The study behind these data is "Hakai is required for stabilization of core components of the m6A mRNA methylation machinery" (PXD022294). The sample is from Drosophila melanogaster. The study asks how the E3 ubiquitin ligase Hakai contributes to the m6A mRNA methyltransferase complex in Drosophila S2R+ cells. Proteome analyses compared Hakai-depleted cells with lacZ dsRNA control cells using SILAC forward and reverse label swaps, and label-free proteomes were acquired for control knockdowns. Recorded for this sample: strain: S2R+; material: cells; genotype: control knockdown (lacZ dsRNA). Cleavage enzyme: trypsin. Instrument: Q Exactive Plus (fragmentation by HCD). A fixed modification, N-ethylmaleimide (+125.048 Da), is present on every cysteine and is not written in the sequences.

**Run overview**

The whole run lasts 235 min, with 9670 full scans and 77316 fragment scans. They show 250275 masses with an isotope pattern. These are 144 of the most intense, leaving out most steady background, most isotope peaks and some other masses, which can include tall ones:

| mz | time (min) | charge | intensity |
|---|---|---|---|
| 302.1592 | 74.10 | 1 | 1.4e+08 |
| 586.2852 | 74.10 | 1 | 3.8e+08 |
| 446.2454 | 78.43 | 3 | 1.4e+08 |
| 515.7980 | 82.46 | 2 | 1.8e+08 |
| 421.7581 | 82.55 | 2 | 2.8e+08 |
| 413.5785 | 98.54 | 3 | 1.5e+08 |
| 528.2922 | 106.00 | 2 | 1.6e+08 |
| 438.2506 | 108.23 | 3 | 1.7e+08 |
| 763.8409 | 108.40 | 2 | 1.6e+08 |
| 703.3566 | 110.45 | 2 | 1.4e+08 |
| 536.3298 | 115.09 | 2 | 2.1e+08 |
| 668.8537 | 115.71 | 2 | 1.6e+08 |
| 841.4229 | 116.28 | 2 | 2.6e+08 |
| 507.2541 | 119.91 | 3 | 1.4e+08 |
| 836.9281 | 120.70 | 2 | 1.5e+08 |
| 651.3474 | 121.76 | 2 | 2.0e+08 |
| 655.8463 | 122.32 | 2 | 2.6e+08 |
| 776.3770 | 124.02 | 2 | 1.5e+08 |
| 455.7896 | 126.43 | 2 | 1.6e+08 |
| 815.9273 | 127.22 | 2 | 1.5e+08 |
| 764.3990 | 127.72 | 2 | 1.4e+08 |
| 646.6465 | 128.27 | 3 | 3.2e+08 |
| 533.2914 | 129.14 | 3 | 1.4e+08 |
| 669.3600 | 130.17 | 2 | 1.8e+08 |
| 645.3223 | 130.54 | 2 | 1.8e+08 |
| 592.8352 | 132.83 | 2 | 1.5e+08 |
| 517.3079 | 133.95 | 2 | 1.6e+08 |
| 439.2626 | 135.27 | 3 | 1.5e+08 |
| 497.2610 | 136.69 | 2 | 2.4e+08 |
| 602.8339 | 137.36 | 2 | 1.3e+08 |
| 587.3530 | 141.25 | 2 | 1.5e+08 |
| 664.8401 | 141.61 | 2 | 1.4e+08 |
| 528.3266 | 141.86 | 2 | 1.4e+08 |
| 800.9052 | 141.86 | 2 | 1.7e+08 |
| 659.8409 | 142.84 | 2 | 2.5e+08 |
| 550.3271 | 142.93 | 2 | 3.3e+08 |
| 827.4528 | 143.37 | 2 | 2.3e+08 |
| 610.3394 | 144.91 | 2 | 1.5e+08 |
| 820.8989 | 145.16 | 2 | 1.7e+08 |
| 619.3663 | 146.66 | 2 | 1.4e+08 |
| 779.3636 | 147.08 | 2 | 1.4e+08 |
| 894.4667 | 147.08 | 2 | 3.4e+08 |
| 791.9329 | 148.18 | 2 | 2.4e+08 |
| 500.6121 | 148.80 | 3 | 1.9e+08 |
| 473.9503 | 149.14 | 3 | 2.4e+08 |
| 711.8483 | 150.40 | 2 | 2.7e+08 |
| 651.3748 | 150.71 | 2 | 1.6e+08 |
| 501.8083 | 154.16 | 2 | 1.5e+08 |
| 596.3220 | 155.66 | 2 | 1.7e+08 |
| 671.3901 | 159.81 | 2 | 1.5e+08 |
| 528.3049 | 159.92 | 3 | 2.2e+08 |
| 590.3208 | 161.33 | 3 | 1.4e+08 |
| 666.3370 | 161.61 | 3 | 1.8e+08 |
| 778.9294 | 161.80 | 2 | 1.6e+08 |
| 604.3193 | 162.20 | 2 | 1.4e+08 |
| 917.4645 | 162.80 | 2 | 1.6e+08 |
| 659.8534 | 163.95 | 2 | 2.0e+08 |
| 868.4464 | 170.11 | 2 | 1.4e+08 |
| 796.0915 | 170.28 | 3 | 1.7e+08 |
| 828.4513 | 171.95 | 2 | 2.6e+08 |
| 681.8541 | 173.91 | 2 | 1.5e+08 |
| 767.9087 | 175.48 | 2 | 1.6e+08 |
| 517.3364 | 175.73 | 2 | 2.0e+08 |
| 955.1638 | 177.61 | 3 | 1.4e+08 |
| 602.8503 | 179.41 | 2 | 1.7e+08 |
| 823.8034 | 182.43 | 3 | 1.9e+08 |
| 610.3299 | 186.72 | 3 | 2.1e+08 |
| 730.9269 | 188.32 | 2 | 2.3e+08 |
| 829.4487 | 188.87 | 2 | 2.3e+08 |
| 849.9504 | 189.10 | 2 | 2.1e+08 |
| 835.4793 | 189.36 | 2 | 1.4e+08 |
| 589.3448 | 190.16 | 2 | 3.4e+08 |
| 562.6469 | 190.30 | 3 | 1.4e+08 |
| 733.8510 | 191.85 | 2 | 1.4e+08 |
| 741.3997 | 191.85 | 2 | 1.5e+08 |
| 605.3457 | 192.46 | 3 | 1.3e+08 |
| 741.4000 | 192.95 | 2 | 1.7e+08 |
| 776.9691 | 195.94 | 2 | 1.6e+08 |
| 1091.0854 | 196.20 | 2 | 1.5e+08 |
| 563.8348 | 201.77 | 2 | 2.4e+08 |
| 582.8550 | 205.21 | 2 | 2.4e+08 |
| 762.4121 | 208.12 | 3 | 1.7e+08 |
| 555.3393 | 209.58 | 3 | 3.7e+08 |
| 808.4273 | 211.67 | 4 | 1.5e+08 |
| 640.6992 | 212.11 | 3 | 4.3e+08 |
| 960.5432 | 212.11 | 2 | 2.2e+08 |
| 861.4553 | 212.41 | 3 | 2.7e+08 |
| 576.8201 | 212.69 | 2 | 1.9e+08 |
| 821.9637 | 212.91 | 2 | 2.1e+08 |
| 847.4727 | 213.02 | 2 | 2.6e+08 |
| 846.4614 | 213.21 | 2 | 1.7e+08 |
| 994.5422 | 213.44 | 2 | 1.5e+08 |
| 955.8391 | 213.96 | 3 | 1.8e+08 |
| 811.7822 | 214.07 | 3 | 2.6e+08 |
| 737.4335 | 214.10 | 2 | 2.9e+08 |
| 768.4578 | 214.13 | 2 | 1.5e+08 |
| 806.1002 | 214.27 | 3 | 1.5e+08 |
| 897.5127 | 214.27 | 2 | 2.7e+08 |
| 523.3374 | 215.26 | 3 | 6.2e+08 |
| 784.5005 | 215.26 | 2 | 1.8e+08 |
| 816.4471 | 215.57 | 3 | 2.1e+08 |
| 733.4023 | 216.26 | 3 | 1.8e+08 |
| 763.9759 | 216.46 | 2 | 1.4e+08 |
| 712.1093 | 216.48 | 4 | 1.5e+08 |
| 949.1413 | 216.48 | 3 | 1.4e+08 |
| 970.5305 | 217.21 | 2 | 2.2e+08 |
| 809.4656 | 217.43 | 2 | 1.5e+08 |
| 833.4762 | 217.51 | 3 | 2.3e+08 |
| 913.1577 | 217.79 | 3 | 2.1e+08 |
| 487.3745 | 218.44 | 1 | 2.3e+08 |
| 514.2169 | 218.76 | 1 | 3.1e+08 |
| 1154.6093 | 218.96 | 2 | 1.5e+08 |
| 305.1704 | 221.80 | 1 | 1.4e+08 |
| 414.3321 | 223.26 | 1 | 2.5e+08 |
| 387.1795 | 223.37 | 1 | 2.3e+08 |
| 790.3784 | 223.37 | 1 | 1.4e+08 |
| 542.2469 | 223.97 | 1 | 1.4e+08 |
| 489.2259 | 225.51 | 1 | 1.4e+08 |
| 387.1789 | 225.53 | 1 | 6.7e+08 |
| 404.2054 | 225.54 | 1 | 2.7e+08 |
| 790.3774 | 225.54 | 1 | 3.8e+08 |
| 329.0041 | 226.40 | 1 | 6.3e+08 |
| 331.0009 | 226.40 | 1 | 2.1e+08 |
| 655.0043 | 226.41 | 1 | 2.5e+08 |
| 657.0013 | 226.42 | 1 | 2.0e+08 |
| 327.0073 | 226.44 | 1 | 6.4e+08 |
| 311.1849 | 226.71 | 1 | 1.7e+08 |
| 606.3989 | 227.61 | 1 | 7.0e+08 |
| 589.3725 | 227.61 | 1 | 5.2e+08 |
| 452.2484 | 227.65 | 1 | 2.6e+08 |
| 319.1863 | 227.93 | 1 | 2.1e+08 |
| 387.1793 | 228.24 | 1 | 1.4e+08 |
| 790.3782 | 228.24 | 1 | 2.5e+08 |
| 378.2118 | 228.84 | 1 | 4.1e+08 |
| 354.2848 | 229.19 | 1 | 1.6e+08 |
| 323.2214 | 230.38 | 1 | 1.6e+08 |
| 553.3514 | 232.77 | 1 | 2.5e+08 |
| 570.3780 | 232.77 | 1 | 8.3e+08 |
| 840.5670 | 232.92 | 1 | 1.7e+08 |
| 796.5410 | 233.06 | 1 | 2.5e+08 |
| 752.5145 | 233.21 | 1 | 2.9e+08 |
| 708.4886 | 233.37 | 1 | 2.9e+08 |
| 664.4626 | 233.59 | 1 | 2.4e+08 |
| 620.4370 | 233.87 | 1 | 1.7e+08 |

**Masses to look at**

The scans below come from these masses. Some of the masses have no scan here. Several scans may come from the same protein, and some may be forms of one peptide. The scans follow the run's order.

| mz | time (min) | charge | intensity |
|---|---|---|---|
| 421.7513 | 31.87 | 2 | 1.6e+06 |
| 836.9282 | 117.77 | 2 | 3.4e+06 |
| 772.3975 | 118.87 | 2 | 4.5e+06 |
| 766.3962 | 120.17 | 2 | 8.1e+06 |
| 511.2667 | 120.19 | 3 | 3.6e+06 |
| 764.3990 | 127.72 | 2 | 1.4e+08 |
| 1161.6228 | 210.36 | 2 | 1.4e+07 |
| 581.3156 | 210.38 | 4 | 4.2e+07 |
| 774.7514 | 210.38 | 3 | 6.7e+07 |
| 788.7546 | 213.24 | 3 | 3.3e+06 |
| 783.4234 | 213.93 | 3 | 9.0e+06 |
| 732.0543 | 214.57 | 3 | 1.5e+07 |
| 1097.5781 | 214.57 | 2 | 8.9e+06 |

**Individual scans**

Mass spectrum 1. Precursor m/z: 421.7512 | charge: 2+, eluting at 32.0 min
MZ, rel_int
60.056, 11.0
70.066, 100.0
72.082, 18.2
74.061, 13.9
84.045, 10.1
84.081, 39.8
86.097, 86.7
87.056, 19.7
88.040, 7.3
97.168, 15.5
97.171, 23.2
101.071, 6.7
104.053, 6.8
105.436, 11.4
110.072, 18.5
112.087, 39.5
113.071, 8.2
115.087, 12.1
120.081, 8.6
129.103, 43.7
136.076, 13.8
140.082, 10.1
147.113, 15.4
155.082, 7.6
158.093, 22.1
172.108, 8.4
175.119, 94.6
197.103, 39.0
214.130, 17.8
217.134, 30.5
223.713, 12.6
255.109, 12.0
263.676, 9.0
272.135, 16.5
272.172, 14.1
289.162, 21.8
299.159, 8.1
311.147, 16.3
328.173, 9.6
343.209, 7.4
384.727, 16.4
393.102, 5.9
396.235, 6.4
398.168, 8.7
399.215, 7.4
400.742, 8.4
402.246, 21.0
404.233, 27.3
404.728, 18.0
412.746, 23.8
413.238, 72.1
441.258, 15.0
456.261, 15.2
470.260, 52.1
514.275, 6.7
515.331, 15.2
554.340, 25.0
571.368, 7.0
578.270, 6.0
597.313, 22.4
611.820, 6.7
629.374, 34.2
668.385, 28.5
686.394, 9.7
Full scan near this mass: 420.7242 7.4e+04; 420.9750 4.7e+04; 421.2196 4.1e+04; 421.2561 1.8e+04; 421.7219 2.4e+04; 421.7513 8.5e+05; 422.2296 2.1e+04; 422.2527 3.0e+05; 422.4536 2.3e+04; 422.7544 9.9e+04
Proposed sequence: GRNLLNR
Probability: 0.99
Close rivals: none
From: Alanine--tRNA ligase, cytoplasmic (AlaRS, Q9VLM8)
Labelled peaks:
imm. L/I 86.10
imm. N 87.06
imm. R-NH3 112.09
y1-NH3 158.09
y1 175.12
b2-NH3 197.10
b2 214.13
y2-NH3 272.14
y2 289.16
b3-NH3 311.15
b3 328.17
y6-NH3++ 384.73
y3 402.25
precursor-H2O++ 412.75
precursor-NH3++ 413.24
b4 441.26
y4 515.33
b5 554.34
y5 629.37
b6 668.39

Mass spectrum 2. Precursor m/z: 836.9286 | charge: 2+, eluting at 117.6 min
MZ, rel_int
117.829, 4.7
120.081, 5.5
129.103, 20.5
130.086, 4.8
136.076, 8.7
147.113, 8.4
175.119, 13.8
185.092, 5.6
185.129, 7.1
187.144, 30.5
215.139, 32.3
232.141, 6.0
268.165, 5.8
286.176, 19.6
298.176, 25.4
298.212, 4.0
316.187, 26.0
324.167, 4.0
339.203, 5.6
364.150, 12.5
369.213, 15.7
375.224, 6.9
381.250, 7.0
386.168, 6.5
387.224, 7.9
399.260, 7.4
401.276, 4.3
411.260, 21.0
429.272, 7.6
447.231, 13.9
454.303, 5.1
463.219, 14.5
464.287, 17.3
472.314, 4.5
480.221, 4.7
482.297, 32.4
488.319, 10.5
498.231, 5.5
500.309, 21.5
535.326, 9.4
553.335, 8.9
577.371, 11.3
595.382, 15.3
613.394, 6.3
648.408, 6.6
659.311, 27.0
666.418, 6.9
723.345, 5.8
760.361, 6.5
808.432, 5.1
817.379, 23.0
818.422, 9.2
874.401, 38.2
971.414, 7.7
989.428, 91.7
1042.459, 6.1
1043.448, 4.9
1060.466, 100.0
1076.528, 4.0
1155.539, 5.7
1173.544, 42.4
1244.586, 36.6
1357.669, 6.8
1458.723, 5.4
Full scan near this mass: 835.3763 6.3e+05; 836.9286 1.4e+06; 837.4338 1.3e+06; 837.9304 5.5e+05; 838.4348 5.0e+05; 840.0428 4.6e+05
Proposed sequence: TITIALADGGTPDNTGR
Probability: 0.99
Close rivals: none
From: Alanine--tRNA ligase, cytoplasmic (AlaRS, Q9VLM8)
Labelled peaks:
y1 175.12
int. IA 185.13
a2 187.14
b2 215.14
y2 232.14
int. TIA-H2O 268.17
int. TIA 286.18
b3-H2O 298.18
int. IAL 298.21
b3 316.19
int. ITIA 399.26
a4 401.28
b4-H2O 411.26
b4 429.27
y4 447.23
a5 472.31
b5-H2O 482.30
b5 500.31
b6-H2O 595.38
b6 613.39
y6 659.31
b7-H2O 666.42
y7 760.36
y8 817.38
y9 874.40
y10-H2O 971.41
y10 989.43
y11-H2O 1042.46
y11-NH3 1043.45
y11 1060.47
y12-H2O 1155.54
y12 1173.54
y13 1244.59
y14 1357.67
y15 1458.72

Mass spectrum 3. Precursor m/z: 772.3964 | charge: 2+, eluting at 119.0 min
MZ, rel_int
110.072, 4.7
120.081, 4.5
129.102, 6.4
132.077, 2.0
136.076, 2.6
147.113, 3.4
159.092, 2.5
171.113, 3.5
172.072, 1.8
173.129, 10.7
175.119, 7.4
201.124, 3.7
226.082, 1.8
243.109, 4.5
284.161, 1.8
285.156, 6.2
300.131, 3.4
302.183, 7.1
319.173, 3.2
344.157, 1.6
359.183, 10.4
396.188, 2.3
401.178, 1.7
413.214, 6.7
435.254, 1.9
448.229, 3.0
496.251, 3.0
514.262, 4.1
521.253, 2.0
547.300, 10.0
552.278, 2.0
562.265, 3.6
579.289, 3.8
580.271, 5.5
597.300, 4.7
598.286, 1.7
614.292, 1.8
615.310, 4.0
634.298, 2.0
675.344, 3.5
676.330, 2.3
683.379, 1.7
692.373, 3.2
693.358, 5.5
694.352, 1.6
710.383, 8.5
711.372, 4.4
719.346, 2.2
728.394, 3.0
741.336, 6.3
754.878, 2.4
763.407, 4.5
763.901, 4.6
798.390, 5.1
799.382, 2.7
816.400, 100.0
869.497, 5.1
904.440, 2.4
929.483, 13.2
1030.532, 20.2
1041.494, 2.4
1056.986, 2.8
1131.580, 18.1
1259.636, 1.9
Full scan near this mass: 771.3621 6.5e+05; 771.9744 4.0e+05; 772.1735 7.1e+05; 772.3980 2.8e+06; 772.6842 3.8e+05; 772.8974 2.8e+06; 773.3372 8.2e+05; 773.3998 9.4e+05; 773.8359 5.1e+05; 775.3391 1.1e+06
Proposed sequence: LGNQTTIPGDVAW[Oxidation]R
Probability: 0.75
Close rivals: none
From: Alanine--tRNA ligase, cytoplasmic (AlaRS, Q9VLM8), if the peptide is right
Labelled peaks:
imm. W 159.09
b2 171.11
int. GN 172.07
y1 175.12
int. NQ 243.11
b3 285.16
int. GNQ 300.13
int. NQT 344.16
y2-H2O 359.18
b4-NH3 396.19
int. GNQT 401.18
b4 413.21
y3 448.23
b5-H2O 496.25
b5 514.26
y4 547.30
b6-H2O 597.30
b6-NH3 598.29
b6 615.31
b7-H2O 710.38
b7-NH3 711.37
y6 719.35
b7 728.39
y7-H2O 798.39
y7 816.40
y8 929.48
y9 1030.53
y10 1131.58
y11 1259.64

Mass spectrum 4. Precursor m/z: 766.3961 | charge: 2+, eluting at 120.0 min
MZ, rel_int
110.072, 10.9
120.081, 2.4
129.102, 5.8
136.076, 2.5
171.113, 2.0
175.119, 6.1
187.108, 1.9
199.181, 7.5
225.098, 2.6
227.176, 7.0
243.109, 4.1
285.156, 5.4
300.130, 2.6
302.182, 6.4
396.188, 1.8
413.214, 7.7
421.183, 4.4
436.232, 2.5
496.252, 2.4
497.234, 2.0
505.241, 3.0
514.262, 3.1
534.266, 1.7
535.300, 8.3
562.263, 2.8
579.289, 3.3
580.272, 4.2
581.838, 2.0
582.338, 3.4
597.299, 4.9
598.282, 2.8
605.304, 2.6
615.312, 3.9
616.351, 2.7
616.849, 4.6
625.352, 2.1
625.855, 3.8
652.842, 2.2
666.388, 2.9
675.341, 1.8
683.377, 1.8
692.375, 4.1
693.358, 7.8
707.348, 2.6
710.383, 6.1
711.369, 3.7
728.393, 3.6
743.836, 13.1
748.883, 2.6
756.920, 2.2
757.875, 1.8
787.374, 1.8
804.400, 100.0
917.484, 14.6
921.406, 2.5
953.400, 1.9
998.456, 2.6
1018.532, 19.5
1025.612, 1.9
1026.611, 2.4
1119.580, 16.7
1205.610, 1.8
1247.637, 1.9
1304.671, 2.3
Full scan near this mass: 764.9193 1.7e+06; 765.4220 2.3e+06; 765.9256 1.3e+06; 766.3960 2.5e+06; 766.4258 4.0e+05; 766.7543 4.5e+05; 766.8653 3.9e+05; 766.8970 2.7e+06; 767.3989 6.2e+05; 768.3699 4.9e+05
Proposed sequence: LGNQTTIPGDVAW[Trp->Kynurenin]R
Probability: 0.90
Close rivals: none
From: Alanine--tRNA ligase, cytoplasmic (AlaRS, Q9VLM8)
Labelled peaks:
b2 171.11
y1 175.12
int. NQ 243.11
b3 285.16
int. GNQ 300.13
b4-NH3 396.19
b4 413.21
y3 436.23
b5-H2O 496.25
b5-NH3 497.23
b5 514.26
y4 535.30
b6-H2O 597.30
b6-NH3 598.28
b6 615.31
y6 707.35
b7-H2O 710.38
b7-NH3 711.37
b7 728.39
y7-NH3 787.37
y7 804.40
y8 917.48
y9 1018.53
y10 1119.58
y11 1247.64

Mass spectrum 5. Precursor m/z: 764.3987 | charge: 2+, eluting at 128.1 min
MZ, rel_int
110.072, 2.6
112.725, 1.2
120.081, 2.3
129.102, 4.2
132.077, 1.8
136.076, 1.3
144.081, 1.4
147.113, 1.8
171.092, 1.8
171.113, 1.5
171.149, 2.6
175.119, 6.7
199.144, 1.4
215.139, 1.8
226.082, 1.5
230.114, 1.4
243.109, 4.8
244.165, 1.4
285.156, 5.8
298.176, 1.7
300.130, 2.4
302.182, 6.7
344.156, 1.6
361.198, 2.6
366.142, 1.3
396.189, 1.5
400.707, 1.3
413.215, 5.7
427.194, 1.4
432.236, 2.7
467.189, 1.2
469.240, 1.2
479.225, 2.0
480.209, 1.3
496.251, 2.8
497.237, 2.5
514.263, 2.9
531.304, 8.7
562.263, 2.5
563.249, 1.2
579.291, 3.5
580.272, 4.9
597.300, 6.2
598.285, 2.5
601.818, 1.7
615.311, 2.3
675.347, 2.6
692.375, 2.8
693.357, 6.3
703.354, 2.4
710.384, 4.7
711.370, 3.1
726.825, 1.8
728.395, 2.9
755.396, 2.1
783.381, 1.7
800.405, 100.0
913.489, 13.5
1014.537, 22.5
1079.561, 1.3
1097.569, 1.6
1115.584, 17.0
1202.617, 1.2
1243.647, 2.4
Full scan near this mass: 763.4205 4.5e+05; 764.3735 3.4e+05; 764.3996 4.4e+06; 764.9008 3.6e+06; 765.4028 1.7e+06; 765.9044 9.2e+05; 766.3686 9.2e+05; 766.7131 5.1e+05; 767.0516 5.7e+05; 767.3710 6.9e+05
Against scan 4, the neutral mass is about 3.99 Da lighter. The peaks in common include scan 4's b2, b3, b4, b5, b6, b7 and y1. Moved by the same mass: scan 4's y3 to 432.24, y4 to 531.30, y6 to 703.35, y7 to 800.41, y8 to 913.49.
Proposed sequence: LGNQTTIPGDVAWR
Probability: 0.99
Close rivals: none
From: Alanine--tRNA ligase, cytoplasmic (AlaRS, Q9VLM8)
Labelled peaks:
b2 171.11
y1 175.12
int. TI 215.14
int. QT 230.11
int. NQ 243.11
b3 285.16
int. GNQ 300.13
int. NQT 344.16
y2 361.20
b4-NH3 396.19
y7++ 400.71
b4 413.22
y3 432.24
b5-H2O 496.25
b5-NH3 497.24
b5 514.26
y4 531.30
b6-H2O 597.30
b6-NH3 598.29
b6 615.31
y6 703.35
b7-H2O 710.38
b7-NH3 711.37
b7 728.40
precursor-H2O++ 755.40
y7-NH3 783.38
y7 800.41
y8 913.49
y9 1014.54
y10-H2O 1097.57
y10 1115.58
y11 1243.65

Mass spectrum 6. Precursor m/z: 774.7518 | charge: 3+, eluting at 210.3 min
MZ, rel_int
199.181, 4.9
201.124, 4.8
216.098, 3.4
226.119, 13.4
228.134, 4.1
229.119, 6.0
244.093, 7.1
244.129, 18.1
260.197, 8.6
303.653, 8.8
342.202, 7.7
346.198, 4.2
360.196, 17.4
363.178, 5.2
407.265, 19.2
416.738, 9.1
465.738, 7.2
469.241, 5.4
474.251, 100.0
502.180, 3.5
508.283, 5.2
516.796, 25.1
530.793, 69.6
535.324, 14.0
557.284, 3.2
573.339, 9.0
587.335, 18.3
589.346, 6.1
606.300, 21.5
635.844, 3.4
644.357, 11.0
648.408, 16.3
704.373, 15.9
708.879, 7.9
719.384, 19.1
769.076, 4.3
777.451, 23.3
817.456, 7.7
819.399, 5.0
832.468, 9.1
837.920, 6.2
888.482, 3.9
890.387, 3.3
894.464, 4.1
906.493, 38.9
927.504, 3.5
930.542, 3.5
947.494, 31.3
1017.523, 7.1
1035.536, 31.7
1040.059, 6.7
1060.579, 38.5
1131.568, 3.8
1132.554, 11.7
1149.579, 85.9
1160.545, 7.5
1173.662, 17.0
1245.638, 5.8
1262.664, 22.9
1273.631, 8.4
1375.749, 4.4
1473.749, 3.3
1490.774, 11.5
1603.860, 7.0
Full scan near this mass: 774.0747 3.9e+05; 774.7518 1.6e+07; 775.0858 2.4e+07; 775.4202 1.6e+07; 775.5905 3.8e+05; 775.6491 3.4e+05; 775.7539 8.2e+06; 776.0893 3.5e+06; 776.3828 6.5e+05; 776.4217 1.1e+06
Proposed sequence: KDPQHIIDIINEEELQFLK
Probability: 0.99
Close rivals: none
From: Alanine--tRNA ligase, cytoplasmic (AlaRS, Q9VLM8)
Labelled peaks:
int. ID-CO 201.12
int. NE-CO 216.10
b2-H2O 226.12
int. IN 228.13
int. ID 229.12
int. NE 244.09
b2 244.13
y2 260.20
b5++ 303.65
int. IID 342.20
b6++ 360.20
int. PQH 363.18
y3 407.27
b7++ 416.74
b8-NH3++ 465.74
b4 469.24
b8++ 474.25
int. NEEE 502.18
b9++ 530.79
y4 535.32
b10++ 587.34
int. PQHII 589.35
b5 606.30
b11-NH3++ 635.84
b11++ 644.36
y5 648.41
int. PQHIID 704.37
b12++ 708.88
b6 719.38
precursor-NH3+++ 769.08
y6 777.45
b7 832.47
b14++ 837.92
y7-H2O 888.48
b15++ 894.46
y7 906.49
y15++ 927.50
b8 947.49
y8-H2O 1017.52
y8 1035.54
y17++ 1040.06
b9 1060.58
y9-H2O 1131.57
y9-NH3 1132.55
y9 1149.58
b10 1173.66
y10-NH3 1245.64
y10 1262.66
y11 1375.75
y12-NH3 1473.75
y12 1490.77
y13 1603.86

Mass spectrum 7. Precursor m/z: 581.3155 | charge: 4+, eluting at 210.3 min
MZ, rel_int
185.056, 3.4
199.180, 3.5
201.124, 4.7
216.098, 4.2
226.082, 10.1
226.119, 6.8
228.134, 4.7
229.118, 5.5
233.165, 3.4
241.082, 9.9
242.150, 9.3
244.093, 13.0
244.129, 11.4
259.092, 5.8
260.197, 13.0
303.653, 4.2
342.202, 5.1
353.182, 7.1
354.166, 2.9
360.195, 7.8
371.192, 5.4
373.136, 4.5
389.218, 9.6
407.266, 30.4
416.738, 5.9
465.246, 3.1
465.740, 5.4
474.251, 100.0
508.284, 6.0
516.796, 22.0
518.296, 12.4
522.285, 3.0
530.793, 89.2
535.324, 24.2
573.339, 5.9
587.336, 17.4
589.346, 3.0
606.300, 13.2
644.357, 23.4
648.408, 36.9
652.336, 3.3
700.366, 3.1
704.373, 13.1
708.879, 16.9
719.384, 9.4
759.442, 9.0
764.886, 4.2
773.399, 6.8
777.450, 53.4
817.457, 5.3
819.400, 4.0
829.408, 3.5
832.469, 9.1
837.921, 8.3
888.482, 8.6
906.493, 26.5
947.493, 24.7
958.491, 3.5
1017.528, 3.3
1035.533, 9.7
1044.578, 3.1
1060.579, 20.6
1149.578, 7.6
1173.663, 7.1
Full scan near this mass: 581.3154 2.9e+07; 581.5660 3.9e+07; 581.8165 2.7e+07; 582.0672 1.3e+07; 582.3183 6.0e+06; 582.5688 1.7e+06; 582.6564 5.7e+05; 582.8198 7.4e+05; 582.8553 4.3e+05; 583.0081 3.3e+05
The same neutral mass as scan 6, at another charge and at about the same time. Shared peaks include that scan's y2, y3, y4, y5, y6, y7, y8 and y9.
Proposed sequence: KDPQHIIDIINEEELQFLK
Probability: 0.99
Close rivals: none
From: Alanine--tRNA ligase, cytoplasmic (AlaRS, Q9VLM8)
Labelled peaks:
int. ID-CO 201.12
int. NE-CO 216.10
int. NE-H2O 226.08
b2-H2O 226.12
int. IN 228.13
int. ID 229.12
int. EE-H2O 241.08
int. LQ 242.15
int. NE 244.09
b2 244.13
int. EE 259.09
y2 260.20
b5++ 303.65
int. IID 342.20
int. ELQ-H2O 353.18
b6++ 360.20
int. ELQ 371.19
int. NEE 373.14
int. LQF 389.22
y3 407.27
b7++ 416.74
b8-H2O++ 465.25
b8-NH3++ 465.74
b8++ 474.25
y4-NH3 518.30
b9-NH3++ 522.29
b9++ 530.79
y4 535.32
b10++ 587.34
int. PQHII 589.35
b5 606.30
b11++ 644.36
y5 648.41
b12-NH3++ 700.37
int. PQHIID 704.37
b12++ 708.88
b6 719.38
y6-H2O 759.44
b13-NH3++ 764.89
b13++ 773.40
y6 777.45
b14-NH3++ 829.41
b7 832.47
b14++ 837.92
y7-H2O 888.48
y7 906.49
b8 947.49
b16++ 958.49
y8-H2O 1017.53
y8 1035.53
b9 1060.58
y9 1149.58
b10 1173.66

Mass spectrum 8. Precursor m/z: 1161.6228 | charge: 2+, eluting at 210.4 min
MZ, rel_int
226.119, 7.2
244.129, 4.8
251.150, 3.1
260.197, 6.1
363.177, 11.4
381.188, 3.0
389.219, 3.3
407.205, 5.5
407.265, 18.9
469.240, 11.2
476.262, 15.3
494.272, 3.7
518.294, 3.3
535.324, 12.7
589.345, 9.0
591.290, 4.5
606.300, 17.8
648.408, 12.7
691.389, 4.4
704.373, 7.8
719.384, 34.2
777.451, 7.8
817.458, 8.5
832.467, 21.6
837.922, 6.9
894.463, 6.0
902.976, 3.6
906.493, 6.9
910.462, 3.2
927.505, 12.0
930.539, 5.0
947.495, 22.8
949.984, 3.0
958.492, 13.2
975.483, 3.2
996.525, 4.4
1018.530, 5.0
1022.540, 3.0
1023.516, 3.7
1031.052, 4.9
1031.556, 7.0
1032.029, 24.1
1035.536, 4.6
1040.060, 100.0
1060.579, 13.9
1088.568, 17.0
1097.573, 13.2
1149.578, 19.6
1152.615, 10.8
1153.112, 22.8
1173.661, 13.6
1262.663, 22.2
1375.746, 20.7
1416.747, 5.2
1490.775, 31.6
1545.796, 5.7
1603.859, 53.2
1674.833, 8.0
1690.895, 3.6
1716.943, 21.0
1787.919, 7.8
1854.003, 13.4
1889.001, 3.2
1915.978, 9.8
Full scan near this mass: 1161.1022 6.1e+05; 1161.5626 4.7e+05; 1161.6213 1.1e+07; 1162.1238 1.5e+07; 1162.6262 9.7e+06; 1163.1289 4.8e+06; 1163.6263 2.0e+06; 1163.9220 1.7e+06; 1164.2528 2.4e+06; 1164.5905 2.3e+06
Same neutral mass as scan 7, at another charge and at about the same time. The peaks in common include scan 7's y2, y3, y4, y5, y6, y7, y8 and y9.
Proposed sequence: KDPQHIIDIINEEELQFLK
Probability: 0.99
Close rivals: none
From: Alanine--tRNA ligase, cytoplasmic (AlaRS, Q9VLM8)
Labelled peaks:
b2-H2O 226.12
b2 244.13
int. HI 251.15
y2 260.20
int. PQH 363.18
int. LQF 389.22
y3 407.27
b4 469.24
int. PQHI 476.26
y4-NH3 518.29
y4 535.32
int. PQHII 589.35
b5 606.30
y5 648.41
a6 691.39
int. PQHIID 704.37
b6 719.38
y6 777.45
b7 832.47
b14++ 837.92
b15++ 894.46
y7 906.49
y15++ 927.51
b8 947.50
b16-NH3++ 949.98
b16++ 958.49
b17-NH3++ 1023.52
y17-H2O++ 1031.05
y17-NH3++ 1031.56
b17++ 1032.03
y8 1035.54
y17++ 1040.06
b9 1060.58
b18++ 1088.57
y18++ 1097.57
y9 1149.58
precursor-H2O++ 1152.62
precursor-NH3++ 1153.11
b10 1173.66
y10 1262.66
y11 1375.75
b12 1416.75
y12 1490.78
b13 1545.80
y13 1603.86
b14 1674.83
y14 1716.94
b15 1787.92
y15 1854.00
b16 1915.98

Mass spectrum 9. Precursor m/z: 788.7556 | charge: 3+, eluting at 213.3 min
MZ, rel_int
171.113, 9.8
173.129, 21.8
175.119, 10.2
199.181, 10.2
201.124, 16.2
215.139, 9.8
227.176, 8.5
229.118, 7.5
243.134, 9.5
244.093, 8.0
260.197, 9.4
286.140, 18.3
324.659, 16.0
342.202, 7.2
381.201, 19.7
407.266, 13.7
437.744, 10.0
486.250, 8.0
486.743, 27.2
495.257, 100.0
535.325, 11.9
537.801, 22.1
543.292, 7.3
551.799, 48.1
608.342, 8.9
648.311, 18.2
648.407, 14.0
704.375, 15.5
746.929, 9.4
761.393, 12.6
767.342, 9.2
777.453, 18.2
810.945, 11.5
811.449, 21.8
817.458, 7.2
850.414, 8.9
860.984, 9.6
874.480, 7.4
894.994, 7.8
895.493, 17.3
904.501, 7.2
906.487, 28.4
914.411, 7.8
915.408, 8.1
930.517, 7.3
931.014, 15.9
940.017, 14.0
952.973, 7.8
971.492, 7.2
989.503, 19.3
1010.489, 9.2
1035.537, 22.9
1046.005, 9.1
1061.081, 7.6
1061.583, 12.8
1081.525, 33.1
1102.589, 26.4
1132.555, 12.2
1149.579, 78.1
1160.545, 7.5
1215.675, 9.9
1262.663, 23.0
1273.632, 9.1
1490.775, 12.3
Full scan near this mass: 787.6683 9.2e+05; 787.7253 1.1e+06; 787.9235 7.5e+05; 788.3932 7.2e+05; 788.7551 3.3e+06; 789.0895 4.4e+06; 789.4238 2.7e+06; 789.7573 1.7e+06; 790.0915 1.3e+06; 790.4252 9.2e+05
Relative to scan 6, this peptide measures about 42.01 Da heavier. Recurring here: scan 6's y4, y5, y6, y7, y8, y9, y10 and y12. Shifted by that mass, divided by the ion's charge: that scan's b2 to 286.14, b5 to 648.31, b5++ to 324.66, b6 to 761.39, b6++ to 381.20.
Proposed sequence: [Acetyl]-KDPQHIIDIINEEELQFLK
Probability: 0.90
Close rivals: none
From: Alanine--tRNA ligase, cytoplasmic (AlaRS, Q9VLM8)
Labelled peaks:
b1 171.11
int. II-CO 199.18
int. ID-CO 201.12
int. EL-CO 215.14
int. II 227.18
int. ID 229.12
int. EL 243.13
int. NE 244.09
y2 260.20
b2 286.14
b5++ 324.66
int. IID 342.20
b6++ 381.20
y3 407.27
b7++ 437.74
b8-H2O++ 486.25
b8-NH3++ 486.74
b8++ 495.26
y4 535.33
b9++ 551.80
b10++ 608.34
b5 648.31
y5 648.41
int. PQHIID 704.38
b6 761.39
y6 777.45
b14-NH3++ 850.41
b7 874.48
y7 906.49
b8-H2O 971.49
b8 989.50
y8 1035.54
b9 1102.59
y9-NH3 1132.56
y9 1149.58
b10 1215.68
y10 1262.66
y12 1490.78

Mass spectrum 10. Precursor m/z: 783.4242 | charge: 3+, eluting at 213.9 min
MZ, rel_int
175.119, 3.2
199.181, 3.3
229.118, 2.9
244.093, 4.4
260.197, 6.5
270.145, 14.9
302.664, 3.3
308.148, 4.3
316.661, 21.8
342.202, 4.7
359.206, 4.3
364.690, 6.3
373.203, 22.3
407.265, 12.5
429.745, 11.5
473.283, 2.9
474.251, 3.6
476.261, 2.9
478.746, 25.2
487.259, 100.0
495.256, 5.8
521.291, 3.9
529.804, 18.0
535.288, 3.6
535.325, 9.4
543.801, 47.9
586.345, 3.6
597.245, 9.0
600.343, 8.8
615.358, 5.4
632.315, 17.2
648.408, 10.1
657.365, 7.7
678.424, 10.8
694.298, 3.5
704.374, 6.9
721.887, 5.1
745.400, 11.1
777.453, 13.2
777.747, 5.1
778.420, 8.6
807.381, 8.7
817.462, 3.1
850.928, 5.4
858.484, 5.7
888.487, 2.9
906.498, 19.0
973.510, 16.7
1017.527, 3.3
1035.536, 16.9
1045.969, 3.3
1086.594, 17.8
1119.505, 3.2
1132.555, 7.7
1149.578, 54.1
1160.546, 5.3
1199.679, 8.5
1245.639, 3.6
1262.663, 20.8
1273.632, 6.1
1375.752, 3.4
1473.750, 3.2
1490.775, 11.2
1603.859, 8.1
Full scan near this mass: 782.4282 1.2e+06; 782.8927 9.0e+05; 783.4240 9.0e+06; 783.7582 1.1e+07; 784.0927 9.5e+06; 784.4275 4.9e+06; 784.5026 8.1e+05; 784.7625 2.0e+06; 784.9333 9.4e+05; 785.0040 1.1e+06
Relative to scan 6, the neutral mass is about 26.02 Da heavier. Shared peaks include scan 6's y6, y7, y8, y9, y10, y11, y12 and y13. Shifted by that mass, divided by the ion's charge: that scan's b2 to 270.15, b4 to 495.26, b5 to 632.32, b5++ to 316.66, b6 to 745.40.
Proposed sequence: [Delta:H(2)C(2)]-KDPQHIIDIINEEELQFLK
Probability: 0.90
Close rivals: none
From: Alanine--tRNA ligase, cytoplasmic (AlaRS, Q9VLM8)
Labelled peaks:
int. ID 229.12
int. NE 244.09
y2 260.20
b2 270.15
b5-NH3++ 308.15
b5++ 316.66
int. IID 342.20
b6-NH3++ 364.69
b6++ 373.20
y3 407.27
b7++ 429.75
int. PQHI 476.26
b8-NH3++ 478.75
b8++ 487.26
b4 495.26
b9-NH3++ 535.29
y4 535.33
b9++ 543.80
b10++ 600.34
b5 632.32
y5 648.41
b11++ 657.37
int. PQHIID 704.37
b12++ 721.89
b6 745.40
y6 777.45
precursor-NH3+++ 777.75
b14++ 850.93
b7 858.48
y7-H2O 888.49
y7 906.50
b8 973.51
y8-H2O 1017.53
y8 1035.54
b9 1086.59
y9-NH3 1132.56
y9 1149.58
b10 1199.68
y10-NH3 1245.64
y10 1262.66
y11 1375.75
y12-NH3 1473.75
y12 1490.78
y13 1603.86

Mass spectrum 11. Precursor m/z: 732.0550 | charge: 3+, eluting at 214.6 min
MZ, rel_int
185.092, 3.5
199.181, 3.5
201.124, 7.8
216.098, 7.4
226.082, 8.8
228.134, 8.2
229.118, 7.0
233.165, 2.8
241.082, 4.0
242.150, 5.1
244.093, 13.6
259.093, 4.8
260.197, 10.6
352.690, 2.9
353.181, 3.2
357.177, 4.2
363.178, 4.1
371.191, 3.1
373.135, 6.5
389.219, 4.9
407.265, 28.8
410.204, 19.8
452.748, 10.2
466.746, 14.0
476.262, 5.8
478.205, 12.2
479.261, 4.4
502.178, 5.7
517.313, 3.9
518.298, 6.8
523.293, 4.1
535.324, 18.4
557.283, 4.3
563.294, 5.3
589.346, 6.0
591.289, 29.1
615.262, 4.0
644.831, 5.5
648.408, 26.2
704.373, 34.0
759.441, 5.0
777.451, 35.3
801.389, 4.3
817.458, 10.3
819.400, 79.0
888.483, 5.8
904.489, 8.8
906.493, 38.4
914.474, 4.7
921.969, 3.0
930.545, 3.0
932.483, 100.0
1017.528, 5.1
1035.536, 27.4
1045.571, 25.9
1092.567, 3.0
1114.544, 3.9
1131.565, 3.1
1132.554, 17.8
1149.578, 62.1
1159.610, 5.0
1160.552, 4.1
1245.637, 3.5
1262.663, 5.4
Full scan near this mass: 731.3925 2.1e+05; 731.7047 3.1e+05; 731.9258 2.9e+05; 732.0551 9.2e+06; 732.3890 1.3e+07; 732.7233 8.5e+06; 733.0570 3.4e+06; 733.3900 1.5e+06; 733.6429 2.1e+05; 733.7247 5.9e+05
Relative to scan 8, this peptide measures about 128.09 Da lighter. Shared peaks include scan 8's y3, y4, y5, y6, y7, y8, y9 and y10. Shifted by that mass: scan 8's b5 to 478.21 (b4 here), b6 to 591.29 (b5 here), b7 to 704.37 (b6 here), b8 to 819.40 (b7 here), b9 to 932.48 (b8 here).
Proposed sequence: DPQHIIDIINEEELQFLK
Probability: 0.90
Close rivals: none
From: Alanine--tRNA ligase, cytoplasmic (AlaRS, Q9VLM8)
Labelled peaks:
a2 185.09
int. ID-CO 201.12
int. NE-CO 216.10
int. NE-H2O 226.08
int. IN 228.13
int. ID 229.12
int. EE-H2O 241.08
int. LQ 242.15
int. NE 244.09
int. EE 259.09
y2 260.20
b6++ 352.69
int. ELQ-H2O 353.18
int. INE 357.18
int. PQH 363.18
int. ELQ 371.19
int. NEE 373.14
int. LQF 389.22
y3 407.27
b7++ 410.20
b8++ 466.75
int. PQHI 476.26
b4 478.21
int. HIID 479.26
int. NEEE 502.18
y4-H2O 517.31
y4-NH3 518.30
b9++ 523.29
y4 535.32
a5 563.29
int. PQHII 589.35
b5 591.29
b11++ 644.83
y5 648.41
b6 704.37
y6-H2O 759.44
y6 777.45
b7-H2O 801.39
b7 819.40
y7-H2O 888.48
a8 904.49
y7 906.49
b8-H2O 914.47
b8 932.48
y8-H2O 1017.53
y8 1035.54
b9 1045.57
y9-H2O 1131.57
y9-NH3 1132.55
y9 1149.58
b10 1159.61
y10-NH3 1245.64
y10 1262.66

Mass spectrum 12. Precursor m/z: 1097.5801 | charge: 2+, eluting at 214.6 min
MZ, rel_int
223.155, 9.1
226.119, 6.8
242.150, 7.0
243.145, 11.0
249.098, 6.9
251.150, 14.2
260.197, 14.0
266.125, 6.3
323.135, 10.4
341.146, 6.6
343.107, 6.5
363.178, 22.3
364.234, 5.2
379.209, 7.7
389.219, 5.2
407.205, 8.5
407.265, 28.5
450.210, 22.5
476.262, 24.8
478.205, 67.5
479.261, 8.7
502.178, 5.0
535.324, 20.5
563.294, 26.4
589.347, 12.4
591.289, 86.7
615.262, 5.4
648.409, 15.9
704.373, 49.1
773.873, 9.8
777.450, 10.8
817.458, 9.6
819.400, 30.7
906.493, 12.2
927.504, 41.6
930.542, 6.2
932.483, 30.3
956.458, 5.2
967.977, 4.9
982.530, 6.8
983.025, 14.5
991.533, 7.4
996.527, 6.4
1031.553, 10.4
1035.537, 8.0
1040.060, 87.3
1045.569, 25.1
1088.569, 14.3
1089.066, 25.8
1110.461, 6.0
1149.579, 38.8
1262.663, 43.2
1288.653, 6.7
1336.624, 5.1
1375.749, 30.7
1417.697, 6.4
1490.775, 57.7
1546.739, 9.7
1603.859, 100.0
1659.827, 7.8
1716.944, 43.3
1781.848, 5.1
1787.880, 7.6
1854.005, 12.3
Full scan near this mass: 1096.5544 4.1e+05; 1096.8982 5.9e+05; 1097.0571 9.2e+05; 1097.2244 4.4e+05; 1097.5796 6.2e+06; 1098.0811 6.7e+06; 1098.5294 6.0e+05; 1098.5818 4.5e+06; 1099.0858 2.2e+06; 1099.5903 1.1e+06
The same neutral mass as scan 11, in a different charge state and at about the same time. Shared peaks include that scan's y3, y4, y5, y6, y7, y8, y9 and y10.
Proposed sequence: DPQHIIDIINEEELQFLK
Probability: 0.90
Close rivals: none
From: Alanine--tRNA ligase, cytoplasmic (AlaRS, Q9VLM8)
Labelled peaks:
int. HI-CO 223.16
int. PQ 226.12
int. LQ 242.15
int. HI 251.15
y2 260.20
int. QH 266.13
b3-H2O 323.14
b3 341.15
int. PQH 363.18
int. HII 364.23
int. QHI 379.21
int. LQF 389.22
y3 407.27
a4 450.21
int. PQHI 476.26
b4 478.21
int. HIID 479.26
int. NEEE 502.18
y4 535.32
a5 563.29
int. PQHII 589.35
b5 591.29
y5 648.41
b6 704.37
b13++ 773.87
y6 777.45
b7 819.40
y7 906.49
y15++ 927.50
b8 932.48
b16++ 967.98
y16-H2O++ 982.53
y16-NH3++ 983.03
y16++ 991.53
y17-NH3++ 1031.55
y8 1035.54
y17++ 1040.06
b9 1045.57
precursor-H2O++ 1088.57
precursor-NH3++ 1089.07
y9 1149.58
y10 1262.66
b11 1288.65
y11 1375.75
b12 1417.70
y12 1490.78
b13 1546.74
y13 1603.86
b14 1659.83
y14 1716.94
b15 1787.88
y15 1854.01

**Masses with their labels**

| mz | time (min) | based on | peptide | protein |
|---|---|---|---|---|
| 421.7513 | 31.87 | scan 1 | GRNLLNR | AlaRS |
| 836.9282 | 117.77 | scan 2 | TITIALADGGTPDNTGR | AlaRS |
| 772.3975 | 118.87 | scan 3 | LGNQTTIPGDVAW[Oxidation]R (uncertain) | AlaRS, if the peptide is right |
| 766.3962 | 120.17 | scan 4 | LGNQTTIPGDVAW[Trp->Kynurenin]R | AlaRS |
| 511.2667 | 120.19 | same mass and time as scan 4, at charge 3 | LGNQTTIPGDVAW[Trp->Kynurenin]R | AlaRS |
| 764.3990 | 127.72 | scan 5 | LGNQTTIPGDVAWR | AlaRS |
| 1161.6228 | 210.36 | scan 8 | KDPQHIIDIINEEELQFLK | AlaRS |
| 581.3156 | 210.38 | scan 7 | KDPQHIIDIINEEELQFLK | AlaRS |
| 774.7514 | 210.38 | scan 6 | KDPQHIIDIINEEELQFLK | AlaRS |
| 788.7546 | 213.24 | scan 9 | [Acetyl]-KDPQHIIDIINEEELQFLK | AlaRS |
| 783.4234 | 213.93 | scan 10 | [Delta:H(2)C(2)]-KDPQHIIDIINEEELQFLK | AlaRS |
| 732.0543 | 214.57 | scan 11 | DPQHIIDIINEEELQFLK | AlaRS |
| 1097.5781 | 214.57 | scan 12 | DPQHIIDIINEEELQFLK | AlaRS |

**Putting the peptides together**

- Scans 1, 2, 4, 5, 6, 7, 8, 9, 10, 11 and 12: 5 peptides of Alanine--tRNA ligase, cytoplasmic (AlaRS, Q9VLM8). These scans cover residues 303-319, 365-383, 388-394 and 399-412 of its 966 residues. Scan 3 may belong here too.